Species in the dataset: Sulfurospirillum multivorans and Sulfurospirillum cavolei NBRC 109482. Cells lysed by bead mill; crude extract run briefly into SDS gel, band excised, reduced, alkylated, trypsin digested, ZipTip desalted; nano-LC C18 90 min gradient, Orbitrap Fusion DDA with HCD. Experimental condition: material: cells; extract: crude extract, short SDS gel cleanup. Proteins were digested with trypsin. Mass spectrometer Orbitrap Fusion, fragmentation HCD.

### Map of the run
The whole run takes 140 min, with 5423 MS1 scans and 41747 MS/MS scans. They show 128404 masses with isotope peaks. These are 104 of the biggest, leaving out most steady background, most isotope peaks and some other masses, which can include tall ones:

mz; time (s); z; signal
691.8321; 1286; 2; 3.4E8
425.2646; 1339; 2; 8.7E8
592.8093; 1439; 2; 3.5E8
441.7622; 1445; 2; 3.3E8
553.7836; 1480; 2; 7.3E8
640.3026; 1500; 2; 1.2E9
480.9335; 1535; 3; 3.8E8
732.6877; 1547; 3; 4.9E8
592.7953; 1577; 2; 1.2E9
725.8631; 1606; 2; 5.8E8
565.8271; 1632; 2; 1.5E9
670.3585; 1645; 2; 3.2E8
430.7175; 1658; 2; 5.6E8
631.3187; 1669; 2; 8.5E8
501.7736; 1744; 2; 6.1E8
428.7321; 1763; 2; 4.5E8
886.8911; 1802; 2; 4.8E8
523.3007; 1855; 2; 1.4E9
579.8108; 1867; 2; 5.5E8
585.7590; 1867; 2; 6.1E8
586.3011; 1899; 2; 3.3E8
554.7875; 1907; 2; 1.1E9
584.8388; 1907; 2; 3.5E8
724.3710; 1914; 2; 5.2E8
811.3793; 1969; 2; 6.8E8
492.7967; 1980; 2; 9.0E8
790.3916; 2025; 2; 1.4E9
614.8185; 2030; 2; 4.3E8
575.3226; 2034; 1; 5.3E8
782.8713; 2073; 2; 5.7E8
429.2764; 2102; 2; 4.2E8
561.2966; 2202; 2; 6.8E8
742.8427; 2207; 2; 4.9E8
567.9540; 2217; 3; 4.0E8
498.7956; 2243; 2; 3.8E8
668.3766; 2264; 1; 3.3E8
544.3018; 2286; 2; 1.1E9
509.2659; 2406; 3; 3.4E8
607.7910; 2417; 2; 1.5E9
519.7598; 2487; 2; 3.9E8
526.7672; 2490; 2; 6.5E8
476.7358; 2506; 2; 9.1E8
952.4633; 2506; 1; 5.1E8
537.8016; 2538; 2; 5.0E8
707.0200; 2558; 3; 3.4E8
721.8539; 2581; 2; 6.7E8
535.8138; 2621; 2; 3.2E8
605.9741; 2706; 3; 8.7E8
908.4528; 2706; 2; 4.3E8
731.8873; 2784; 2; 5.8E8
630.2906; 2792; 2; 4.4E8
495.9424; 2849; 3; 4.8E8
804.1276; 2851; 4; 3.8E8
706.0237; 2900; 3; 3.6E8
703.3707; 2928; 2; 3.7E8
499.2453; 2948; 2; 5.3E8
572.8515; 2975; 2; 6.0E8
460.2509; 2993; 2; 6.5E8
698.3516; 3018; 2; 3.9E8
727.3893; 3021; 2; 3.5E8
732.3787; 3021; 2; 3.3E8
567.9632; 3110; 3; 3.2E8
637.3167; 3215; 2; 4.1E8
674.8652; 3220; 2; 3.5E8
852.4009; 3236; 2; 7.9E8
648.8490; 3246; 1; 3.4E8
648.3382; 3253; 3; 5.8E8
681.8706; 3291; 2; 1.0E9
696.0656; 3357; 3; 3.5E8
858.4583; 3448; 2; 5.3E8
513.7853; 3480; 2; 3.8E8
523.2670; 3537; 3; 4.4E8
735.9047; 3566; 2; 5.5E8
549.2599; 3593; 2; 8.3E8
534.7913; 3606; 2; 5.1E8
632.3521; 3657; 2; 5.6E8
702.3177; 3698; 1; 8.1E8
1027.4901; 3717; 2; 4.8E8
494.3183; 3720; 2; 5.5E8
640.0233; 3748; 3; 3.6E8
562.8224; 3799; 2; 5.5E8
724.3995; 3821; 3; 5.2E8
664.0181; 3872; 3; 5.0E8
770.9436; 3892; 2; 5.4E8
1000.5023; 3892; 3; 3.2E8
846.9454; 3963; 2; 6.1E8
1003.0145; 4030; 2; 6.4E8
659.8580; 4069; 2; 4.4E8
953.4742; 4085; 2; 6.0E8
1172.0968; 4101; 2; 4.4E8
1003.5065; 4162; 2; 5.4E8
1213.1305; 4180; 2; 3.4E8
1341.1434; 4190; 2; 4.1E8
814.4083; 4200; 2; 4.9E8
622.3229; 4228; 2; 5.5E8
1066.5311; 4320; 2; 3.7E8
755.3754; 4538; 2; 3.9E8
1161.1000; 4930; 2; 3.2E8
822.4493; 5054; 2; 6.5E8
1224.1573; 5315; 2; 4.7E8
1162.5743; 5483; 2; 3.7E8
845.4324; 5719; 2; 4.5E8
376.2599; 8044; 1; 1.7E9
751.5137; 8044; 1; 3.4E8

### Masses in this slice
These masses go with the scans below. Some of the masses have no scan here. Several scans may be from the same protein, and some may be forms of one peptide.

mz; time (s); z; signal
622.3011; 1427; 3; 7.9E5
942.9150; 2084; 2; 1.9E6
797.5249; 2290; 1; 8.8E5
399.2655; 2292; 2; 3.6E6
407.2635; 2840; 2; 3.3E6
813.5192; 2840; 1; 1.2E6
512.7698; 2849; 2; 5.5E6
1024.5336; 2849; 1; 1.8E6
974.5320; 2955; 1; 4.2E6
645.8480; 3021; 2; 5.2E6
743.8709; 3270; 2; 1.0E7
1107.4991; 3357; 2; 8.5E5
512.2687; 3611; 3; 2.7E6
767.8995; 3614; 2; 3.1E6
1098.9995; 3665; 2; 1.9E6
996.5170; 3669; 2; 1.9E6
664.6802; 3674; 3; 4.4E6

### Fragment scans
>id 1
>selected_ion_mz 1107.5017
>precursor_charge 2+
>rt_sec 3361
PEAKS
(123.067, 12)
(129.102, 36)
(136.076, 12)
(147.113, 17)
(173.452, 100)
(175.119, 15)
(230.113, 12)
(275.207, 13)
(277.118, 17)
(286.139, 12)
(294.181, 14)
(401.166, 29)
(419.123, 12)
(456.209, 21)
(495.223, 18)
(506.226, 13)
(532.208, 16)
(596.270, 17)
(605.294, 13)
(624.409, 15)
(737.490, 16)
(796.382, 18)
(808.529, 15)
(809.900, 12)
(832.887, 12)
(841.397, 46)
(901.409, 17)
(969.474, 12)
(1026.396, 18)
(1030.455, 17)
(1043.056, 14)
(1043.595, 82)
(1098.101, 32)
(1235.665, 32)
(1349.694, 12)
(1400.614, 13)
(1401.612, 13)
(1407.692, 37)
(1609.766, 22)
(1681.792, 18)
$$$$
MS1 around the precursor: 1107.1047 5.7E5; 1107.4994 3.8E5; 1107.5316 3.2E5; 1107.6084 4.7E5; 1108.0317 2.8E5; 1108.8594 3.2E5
Interpretation: GDLDMPALNQQEGTFTSM(+15.99)NK with an M+1 precursor
How sure: 0.90
Next best: none in contention
Fragment matches:
- y1-H2O, 129.102
- y1, 147.113
- b3, 286.139
- b4, 401.166
- y4, 495.223
- b5, 532.208
- y5, 596.270
- y15-NH3^2, 832.887
- y15^2, 841.397
- y8, 901.409
- y9, 1030.455
- y12, 1400.614
- y12+i, 1401.612
- y15, 1681.792

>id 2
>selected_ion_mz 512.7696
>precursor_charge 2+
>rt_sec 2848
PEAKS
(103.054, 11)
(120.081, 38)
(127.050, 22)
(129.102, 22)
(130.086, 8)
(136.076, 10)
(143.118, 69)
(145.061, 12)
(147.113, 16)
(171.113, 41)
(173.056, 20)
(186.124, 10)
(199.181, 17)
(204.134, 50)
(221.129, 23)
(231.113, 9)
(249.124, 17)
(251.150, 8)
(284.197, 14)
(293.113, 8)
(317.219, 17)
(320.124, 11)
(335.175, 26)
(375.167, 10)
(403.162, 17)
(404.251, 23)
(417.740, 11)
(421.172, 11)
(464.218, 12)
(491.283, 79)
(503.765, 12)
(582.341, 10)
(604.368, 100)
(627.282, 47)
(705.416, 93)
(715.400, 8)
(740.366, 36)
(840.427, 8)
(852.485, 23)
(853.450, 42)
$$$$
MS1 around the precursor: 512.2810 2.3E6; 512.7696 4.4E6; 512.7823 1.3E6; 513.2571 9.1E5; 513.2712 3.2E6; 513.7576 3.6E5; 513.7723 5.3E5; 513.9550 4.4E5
Interpretation: GDFTLSSLGK
How sure: 0.99
Next best: none in contention
Fragment matches:
- imm. F, 120.081
- y1-H2O, 129.102
- y1-NH3, 130.086
- a2, 145.061
- y1, 147.113
- b2, 173.056
- y2-H2O, 186.124
- y2, 204.134
- internal FT-CO, 221.129
- internal FT-H2O, 231.113
- internal FT, 249.124
- y3, 317.219
- b3, 320.124
- b4-H2O, 403.162
- y4, 404.251
- y8-H2O^2, 417.740
- b4, 421.172
- y5, 491.283
- precursor-H2O^2, 503.765
- y6, 604.368
- y7, 705.416
- y8, 852.485
Probably co-isolated: AVLLYEMGK/2 at m/z 512.28, with b2 171.113, b3 284.197, y3 335.175, y4 464.218, y5 627.282, y6 740.366, y7 853.450

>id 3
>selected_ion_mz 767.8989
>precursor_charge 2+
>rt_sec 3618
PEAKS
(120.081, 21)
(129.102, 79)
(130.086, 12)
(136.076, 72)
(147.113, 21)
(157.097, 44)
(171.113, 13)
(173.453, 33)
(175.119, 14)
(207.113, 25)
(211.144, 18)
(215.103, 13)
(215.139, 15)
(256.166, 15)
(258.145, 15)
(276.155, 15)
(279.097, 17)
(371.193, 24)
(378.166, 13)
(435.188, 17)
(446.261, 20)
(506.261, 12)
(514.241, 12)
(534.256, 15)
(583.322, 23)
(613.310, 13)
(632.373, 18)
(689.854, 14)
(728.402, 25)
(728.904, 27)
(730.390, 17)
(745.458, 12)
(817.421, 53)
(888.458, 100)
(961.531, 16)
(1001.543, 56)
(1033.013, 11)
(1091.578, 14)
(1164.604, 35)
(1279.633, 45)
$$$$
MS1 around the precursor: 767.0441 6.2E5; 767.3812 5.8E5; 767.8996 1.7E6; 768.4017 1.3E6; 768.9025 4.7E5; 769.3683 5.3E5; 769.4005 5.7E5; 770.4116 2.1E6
Interpretation: GVVDYLASFHAVEK
How sure: 0.99
Next best: none in contention
Fragment matches:
- imm. F, 120.081
- a2, 129.102
- y1-NH3, 130.086
- imm. Y, 136.076
- y1, 147.113
- b2, 157.097
- internal AV, 171.113
- internal VD, 215.103
- b3, 256.166
- y2-H2O, 258.145
- y2, 276.155
- internal DY, 279.097
- b4, 371.193
- internal VDY, 378.166
- y4, 446.261
- a5, 506.261
- b5, 534.256
- y5, 583.322
- y12^2, 689.854
- y6, 730.390
- y7, 817.421
- y8, 888.458
- y9, 1001.543
- y10, 1164.604
- y11, 1279.633

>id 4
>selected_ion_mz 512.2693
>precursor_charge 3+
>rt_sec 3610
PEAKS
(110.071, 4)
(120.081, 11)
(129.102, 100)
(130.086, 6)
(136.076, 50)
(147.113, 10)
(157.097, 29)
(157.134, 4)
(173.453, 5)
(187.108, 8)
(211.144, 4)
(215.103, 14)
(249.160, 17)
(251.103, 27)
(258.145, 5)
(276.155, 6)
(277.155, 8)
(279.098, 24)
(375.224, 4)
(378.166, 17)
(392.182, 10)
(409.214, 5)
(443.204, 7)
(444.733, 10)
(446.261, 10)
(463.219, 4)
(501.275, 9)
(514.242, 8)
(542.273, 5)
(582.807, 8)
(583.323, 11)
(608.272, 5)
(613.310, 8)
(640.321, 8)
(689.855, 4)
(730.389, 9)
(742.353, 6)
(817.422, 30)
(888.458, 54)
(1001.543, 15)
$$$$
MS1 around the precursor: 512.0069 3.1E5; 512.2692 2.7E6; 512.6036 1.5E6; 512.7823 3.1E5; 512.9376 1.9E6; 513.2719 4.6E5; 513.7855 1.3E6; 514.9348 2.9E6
Same neutral mass as scan 3, at another charge and at about the same time. Shared peaks include that scan's y2, y4, y5, y6, y7, y8, y9 and y12^2.
Interpretation: GVVDYLASFHAVEK
How sure: 0.99
Next best: none in contention
Fragment matches:
- imm. H, 110.071
- imm. F, 120.081
- a2, 129.102
- y1-NH3, 130.086
- imm. Y, 136.076
- y1, 147.113
- b2, 157.097
- internal VD-CO, 187.108
- internal VD, 215.103
- internal YL-CO, 249.160
- internal DY-CO, 251.103
- y2-H2O, 258.145
- y2, 276.155
- internal YL, 277.155
- internal DY, 279.098
- y3, 375.224
- internal VDY, 378.166
- internal DYL, 392.182
- y7^2, 409.214
- internal ASFH, 443.204
- y8^2, 444.733
- y4, 446.261
- internal DYLA, 463.219
- y9^2, 501.275
- y10^2, 582.807
- y5, 583.323
- y11^2, 640.321
- y12^2, 689.855
- y6, 730.389
- y7, 817.422
- y8, 888.458
- y9, 1001.543

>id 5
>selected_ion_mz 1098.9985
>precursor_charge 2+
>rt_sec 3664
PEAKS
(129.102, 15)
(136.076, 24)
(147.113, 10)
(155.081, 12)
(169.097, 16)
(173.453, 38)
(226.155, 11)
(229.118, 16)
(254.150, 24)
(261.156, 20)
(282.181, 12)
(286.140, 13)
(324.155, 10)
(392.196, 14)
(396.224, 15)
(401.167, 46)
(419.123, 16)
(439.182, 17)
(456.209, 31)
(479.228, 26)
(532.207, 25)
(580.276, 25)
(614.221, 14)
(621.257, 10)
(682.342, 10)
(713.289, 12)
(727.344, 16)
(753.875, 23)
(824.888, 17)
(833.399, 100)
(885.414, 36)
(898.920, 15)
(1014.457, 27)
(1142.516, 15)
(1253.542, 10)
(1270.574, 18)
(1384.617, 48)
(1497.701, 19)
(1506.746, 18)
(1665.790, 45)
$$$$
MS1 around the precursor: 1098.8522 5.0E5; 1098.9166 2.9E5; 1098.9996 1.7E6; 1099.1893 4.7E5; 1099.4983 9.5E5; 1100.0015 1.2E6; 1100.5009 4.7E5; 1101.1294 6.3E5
Interpretation: GDLDMPALNQQEGTFTSMNK
How sure: 0.99
Next best: none in contention
Fragment matches:
- y1-H2O, 129.102
- y1, 147.113
- internal PA, 169.097
- internal DL, 229.118
- y2, 261.156
- internal PAL, 282.181
- b3, 286.140
- y3, 392.196
- internal PALN, 396.224
- b4, 401.167
- y4, 479.228
- b5, 532.207
- y5, 580.276
- y6, 727.344
- y15-NH3^2, 824.888
- y15^2, 833.399
- y8, 885.414
- y16^2, 898.920
- y9, 1014.457
- y10, 1142.516
- y11-NH3, 1253.542
- y11, 1270.574
- y12, 1384.617
- y13, 1497.701
- y15, 1665.790

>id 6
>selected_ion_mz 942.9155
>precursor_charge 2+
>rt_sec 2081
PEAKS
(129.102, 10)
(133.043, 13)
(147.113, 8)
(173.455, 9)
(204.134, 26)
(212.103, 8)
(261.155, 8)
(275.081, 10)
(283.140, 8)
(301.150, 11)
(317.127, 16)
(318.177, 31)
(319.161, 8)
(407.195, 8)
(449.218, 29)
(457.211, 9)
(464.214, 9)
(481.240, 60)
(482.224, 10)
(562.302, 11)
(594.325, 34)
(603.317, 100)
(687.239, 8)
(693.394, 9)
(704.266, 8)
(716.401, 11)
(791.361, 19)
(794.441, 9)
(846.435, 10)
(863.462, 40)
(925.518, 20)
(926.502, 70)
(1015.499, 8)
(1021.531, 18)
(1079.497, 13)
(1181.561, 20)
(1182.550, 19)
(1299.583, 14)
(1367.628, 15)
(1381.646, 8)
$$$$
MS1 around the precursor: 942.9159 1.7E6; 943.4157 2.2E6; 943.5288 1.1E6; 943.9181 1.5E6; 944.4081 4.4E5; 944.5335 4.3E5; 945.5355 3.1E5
Interpretation: TDSPNAGYAM(+15.99)NNAIGMNK
How sure: 0.85
Next best: none in contention
Fragment matches:
- y1-H2O, 129.102
- y1, 147.113
- y2, 261.155
- y4, 449.218
- y5, 562.302
- y15^2, 791.361
- y10-CH4SO, 1015.499
- y10, 1079.497
- y12, 1299.583

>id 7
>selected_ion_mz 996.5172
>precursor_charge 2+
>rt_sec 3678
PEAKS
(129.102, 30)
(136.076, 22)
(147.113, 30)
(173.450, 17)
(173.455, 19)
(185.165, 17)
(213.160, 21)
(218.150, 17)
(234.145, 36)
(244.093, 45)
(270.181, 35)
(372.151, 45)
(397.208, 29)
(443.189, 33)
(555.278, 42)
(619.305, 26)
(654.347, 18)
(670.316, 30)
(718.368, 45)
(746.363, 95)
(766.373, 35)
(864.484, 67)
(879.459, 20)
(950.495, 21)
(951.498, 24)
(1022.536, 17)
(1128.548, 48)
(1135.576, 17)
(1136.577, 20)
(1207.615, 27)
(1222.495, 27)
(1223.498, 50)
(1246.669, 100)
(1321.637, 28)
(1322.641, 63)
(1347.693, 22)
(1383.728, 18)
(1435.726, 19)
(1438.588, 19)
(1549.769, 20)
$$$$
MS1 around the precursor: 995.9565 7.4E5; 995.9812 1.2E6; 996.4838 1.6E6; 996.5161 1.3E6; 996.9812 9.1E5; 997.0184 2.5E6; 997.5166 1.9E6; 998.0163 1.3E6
Interpretation: GAGLYFHPVADPIVSAYSK
How sure: 0.90
Next best: none in contention
Fragment matches:
- y1-H2O, 129.102
- imm. Y, 136.076
- y1, 147.113
- y2, 234.145
- y3, 397.208
- y5, 555.278
- y6, 654.347
- a7, 718.368
- b7, 746.363
- y8, 864.484
- b11, 1128.548
- y12, 1246.669
- y13, 1383.728
Probably co-isolated: DQQANIDANAALFNSAEAK/2 at m/z 995.98, with y2 218.150, b2 244.093, b3 372.151, b4 443.189, y6 619.305, b6 670.316, y7 766.373, y8 879.459, y9 950.495, y11 1135.576, y13 1321.637

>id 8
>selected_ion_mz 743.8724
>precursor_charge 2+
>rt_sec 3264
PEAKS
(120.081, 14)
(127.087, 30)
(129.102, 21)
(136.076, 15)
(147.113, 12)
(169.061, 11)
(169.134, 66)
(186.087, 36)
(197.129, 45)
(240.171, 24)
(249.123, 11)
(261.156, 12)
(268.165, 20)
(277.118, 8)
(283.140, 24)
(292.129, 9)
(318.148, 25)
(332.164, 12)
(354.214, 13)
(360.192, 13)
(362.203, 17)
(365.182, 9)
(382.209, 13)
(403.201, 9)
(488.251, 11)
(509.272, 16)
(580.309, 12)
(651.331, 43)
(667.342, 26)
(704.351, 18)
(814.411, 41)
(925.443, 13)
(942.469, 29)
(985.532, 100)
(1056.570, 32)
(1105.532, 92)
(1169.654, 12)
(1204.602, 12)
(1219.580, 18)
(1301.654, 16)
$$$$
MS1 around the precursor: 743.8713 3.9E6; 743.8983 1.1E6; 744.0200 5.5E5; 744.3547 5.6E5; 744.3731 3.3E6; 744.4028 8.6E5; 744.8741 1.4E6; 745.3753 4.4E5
Interpretation: ANPVYQFSAFTNK
How sure: 0.99
Next best: none in contention
Fragment matches:
- imm. F, 120.081
- y1-H2O, 129.102
- imm. Y, 136.076
- y1, 147.113
- b2-NH3, 169.061
- internal PV-CO, 169.134
- b2, 186.087
- internal PV, 197.129
- internal FT, 249.123
- y2, 261.156
- b3, 283.140
- internal YQ, 292.129
- a4, 354.214
- internal PVY, 360.192
- y3, 362.203
- b4-NH3, 365.182
- b4, 382.209
- internal PVYQ, 488.251
- y4, 509.272
- y5, 580.309
- y11^2, 651.331
- y6, 667.342
- y7, 814.411
- y8-NH3, 925.443
- y8, 942.469
- y9, 1105.532
- y10, 1204.602
- y11, 1301.654

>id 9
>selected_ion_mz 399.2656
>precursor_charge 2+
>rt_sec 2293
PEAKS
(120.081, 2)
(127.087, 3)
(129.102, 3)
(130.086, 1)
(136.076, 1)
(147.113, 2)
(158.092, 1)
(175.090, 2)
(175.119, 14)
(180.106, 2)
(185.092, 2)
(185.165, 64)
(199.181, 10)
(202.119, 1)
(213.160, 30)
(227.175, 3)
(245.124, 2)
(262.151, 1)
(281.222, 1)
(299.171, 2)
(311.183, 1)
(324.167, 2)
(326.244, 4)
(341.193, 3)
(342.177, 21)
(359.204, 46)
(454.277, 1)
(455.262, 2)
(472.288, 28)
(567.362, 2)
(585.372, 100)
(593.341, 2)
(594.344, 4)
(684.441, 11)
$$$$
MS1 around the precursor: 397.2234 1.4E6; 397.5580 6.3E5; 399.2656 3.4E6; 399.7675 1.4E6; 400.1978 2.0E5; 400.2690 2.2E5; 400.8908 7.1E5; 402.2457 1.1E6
Interpretation: LVIIPSR
How sure: 0.98
Next best: none in contention
Fragment matches:
- y1-NH3, 158.092
- y1, 175.119
- internal PS, 185.092
- a2, 185.165
- internal II-CO, 199.181
- b2, 213.160
- internal II, 227.175
- y2-NH3, 245.124
- y2, 262.151
- b3, 326.244
- y3-H2O, 341.193
- y3-NH3, 342.177
- y3, 359.204
- y4-H2O, 454.277
- y4-NH3, 455.262
- y4, 472.288
- y5-H2O, 567.362
- y5, 585.372
- y6, 684.441

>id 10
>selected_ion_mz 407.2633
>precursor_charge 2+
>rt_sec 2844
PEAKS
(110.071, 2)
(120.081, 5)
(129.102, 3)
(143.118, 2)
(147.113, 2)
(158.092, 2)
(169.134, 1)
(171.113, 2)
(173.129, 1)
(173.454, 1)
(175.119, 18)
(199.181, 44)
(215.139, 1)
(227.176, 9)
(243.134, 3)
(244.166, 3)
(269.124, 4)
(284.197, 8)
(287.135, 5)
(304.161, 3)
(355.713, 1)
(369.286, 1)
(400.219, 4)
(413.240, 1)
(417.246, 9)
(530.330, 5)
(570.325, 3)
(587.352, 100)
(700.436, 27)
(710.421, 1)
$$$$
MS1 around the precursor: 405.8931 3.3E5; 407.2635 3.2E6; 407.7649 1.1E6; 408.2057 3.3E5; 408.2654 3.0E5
Interpretation: LLGLIER
How sure: 0.99
Next best: none in contention
Fragment matches:
- internal LG-CO, 143.118
- y1-NH3, 158.092
- internal LG, 171.113
- y1, 175.119
- a2, 199.181
- internal IE-CO, 215.139
- b2, 227.176
- internal IE, 243.134
- b3, 284.197
- y2-NH3, 287.135
- y2, 304.161
- y3-NH3, 400.219
- internal GLIE, 413.240
- y3, 417.246
- y4, 530.330
- y5-NH3, 570.325
- y5, 587.352
- y6, 700.436

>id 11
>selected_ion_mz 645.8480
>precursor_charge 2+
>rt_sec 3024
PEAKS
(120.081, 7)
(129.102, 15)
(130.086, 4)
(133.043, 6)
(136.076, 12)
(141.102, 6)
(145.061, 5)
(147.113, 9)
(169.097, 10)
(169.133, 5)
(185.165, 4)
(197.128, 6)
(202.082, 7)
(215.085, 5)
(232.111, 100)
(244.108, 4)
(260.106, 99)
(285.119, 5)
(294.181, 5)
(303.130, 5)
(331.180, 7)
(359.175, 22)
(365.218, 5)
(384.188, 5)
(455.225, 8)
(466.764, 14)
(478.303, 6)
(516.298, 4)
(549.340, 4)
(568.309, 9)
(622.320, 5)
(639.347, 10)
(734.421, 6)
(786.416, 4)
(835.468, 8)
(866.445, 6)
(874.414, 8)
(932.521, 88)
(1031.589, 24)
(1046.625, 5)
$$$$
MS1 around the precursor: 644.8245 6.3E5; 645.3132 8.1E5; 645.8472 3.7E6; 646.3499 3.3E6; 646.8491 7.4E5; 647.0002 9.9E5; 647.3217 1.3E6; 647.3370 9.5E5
Interpretation: C(+57.02)VVPTNAALAFK
How sure: 0.99
Next best: none in contention
Fragment matches:
- imm. F, 120.081
- y1-H2O, 129.102
- y1-NH3, 130.086
- a1, 133.043
- y1, 147.113
- internal VP-CO, 169.133
- internal VP, 197.128
- a2, 232.111
- b2, 260.106
- y2, 294.181
- a3, 331.180
- b3, 359.175
- y3, 365.218
- internal PTNA, 384.188
- internal PTNAA, 455.225
- y9^2, 466.764
- y4, 478.303
- y10^2, 516.298
- y5, 549.340
- internal PTNAAL, 568.309
- y7, 734.421
- y8, 835.468
- y9, 932.521
- y10, 1031.589

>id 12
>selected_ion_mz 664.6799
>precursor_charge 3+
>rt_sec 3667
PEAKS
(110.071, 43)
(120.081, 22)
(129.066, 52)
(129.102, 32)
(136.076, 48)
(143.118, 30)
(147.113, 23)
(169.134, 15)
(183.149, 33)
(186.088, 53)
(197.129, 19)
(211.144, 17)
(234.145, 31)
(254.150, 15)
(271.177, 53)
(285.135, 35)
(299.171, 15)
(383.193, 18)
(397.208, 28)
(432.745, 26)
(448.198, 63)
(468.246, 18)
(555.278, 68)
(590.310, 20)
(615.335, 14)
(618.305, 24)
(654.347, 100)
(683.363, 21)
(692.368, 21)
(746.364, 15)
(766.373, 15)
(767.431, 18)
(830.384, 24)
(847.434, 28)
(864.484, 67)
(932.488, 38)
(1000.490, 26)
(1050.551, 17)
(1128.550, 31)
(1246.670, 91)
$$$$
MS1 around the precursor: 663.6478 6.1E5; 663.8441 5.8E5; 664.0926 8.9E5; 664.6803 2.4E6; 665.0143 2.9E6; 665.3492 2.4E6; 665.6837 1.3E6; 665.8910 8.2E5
Same neutral mass as scan 7, in a different charge state and at about the same time. Recurring here: scan 7's b11, y1, y2, y3, y5, y6, y8 and y12.
Interpretation: GAGLYFHPVADPIVSAYSK
How sure: 0.99
Next best: none in contention
Fragment matches:
- imm. H, 110.071
- imm. F, 120.081
- b2, 129.066
- y1-H2O, 129.102
- imm. Y, 136.076
- y1, 147.113
- internal PV-CO, 169.134
- internal PI-CO, 183.149
- b3, 186.088
- internal PV, 197.129
- internal PI, 211.144
- y2, 234.145
- a4, 271.177
- internal FH, 285.135
- b4, 299.171
- internal PVAD, 383.193
- y3, 397.208
- y8^2, 432.745
- internal YFH, 448.198
- y4, 468.246
- y5, 555.278
- y6, 654.347
- y13-H2O^2, 683.363
- y13^2, 692.368
- b7, 746.364
- y7, 767.431
- y15^2, 847.434
- y8, 864.484
- y17^2, 932.488
- y10, 1050.551
- b11, 1128.550
- y12, 1246.670

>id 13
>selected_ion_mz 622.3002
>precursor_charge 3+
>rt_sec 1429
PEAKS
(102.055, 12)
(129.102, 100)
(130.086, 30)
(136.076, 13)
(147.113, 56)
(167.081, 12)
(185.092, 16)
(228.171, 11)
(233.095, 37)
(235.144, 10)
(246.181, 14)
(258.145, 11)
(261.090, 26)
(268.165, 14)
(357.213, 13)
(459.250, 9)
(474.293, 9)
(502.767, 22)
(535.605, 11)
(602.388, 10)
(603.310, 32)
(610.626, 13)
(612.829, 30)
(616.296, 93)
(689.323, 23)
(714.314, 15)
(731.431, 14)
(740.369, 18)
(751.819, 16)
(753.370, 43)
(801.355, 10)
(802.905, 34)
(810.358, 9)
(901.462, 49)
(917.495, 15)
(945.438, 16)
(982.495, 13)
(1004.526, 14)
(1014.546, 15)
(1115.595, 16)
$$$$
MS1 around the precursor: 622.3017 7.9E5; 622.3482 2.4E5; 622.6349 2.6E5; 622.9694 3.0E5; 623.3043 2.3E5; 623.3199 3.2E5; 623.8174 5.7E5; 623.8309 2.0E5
Interpretation: EMVKDEESGEEKEVVK
How sure: 0.99
Next best: none in contention
Fragment matches:
- a1, 102.055
- y1-H2O, 129.102
- y1-NH3, 130.086
- y1, 147.113
- y2-H2O, 228.171
- a2, 233.095
- y2, 246.181
- internal EK, 258.145
- b2, 261.090
- y6-H2O^2, 357.213
- y8^2, 459.250
- y4, 474.293
- y9^2, 502.767
- y14^3, 535.605
- y5, 602.388
- precursor-H2O^3, 616.296
- y12^2, 689.323
- b6-H2O, 714.314
- y6, 731.431
- b13-H2O^2, 751.819
- y13^2, 753.370
- b14-H2O^2, 801.355
- y14^2, 802.905
- b14^2, 810.358
- y8, 917.495
- y9, 1004.526

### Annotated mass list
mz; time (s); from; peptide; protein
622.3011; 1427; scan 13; EMVKDEESGEEKEVVK; NADH-ubiquinone oxidoreductase chain G (A0AA86DX19)
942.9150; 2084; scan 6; TDSPNAGYAM(+15.99)NNAIGMNK; NADH-ubiquinone oxidoreductase chain G (A0AA86DX19)
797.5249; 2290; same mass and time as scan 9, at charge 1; LVIIPSR; NADH-ubiquinone oxidoreductase chain G (A0AA86DX19)
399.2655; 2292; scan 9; LVIIPSR; NADH-ubiquinone oxidoreductase chain G (A0AA86DX19)
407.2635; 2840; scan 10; LLGLIER; NADH-ubiquinone oxidoreductase chain G (A0AA86DX19)
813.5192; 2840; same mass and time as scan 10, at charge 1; LLGLIER; NADH-ubiquinone oxidoreductase chain G (A0AA86DX19)
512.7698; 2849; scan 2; GDFTLSSLGK; NADH-ubiquinone oxidoreductase chain G (A0AA86DX19)
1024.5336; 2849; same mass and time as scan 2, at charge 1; GDFTLSSLGK; NADH-ubiquinone oxidoreductase chain G (A0AA86DX19)
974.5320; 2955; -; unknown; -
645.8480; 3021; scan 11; C(+57.02)VVPTNAALAFK; NADH-ubiquinone oxidoreductase chain G (A0AA86DX19)
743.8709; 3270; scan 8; ANPVYQFSAFTNK; NADH-ubiquinone oxidoreductase chain G (A0AA86DX19)
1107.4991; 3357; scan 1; GDLDMPALNQQEGTFTSM(+15.99)NK with an M+1 precursor; NADH-ubiquinone oxidoreductase chain G (A0AA86DX19)
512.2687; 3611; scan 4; GVVDYLASFHAVEK; NADH-ubiquinone oxidoreductase chain G (A0AA86DX19)
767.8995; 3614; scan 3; GVVDYLASFHAVEK; NADH-ubiquinone oxidoreductase chain G (A0AA86DX19)
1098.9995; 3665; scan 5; GDLDMPALNQQEGTFTSMNK; NADH-ubiquinone oxidoreductase chain G (A0AA86DX19)
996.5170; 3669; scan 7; GAGLYFHPVADPIVSAYSK; NADH-ubiquinone oxidoreductase chain G (A0AA86DX19)
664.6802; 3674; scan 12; GAGLYFHPVADPIVSAYSK; NADH-ubiquinone oxidoreductase chain G (A0AA86DX19)

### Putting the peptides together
- Scans 1, 2, 3, 4, 5, 6, 7, 8, 9, 10, 11, 12 and 13: 10 peptides of NADH-ubiquinone oxidoreductase chain G (SMUL_0201, A0AA86DX19). These scans cover residues 389-425, 457-470, 483-498, 559-565, 571-577, 604-645 and 728-740 of its 825 residues.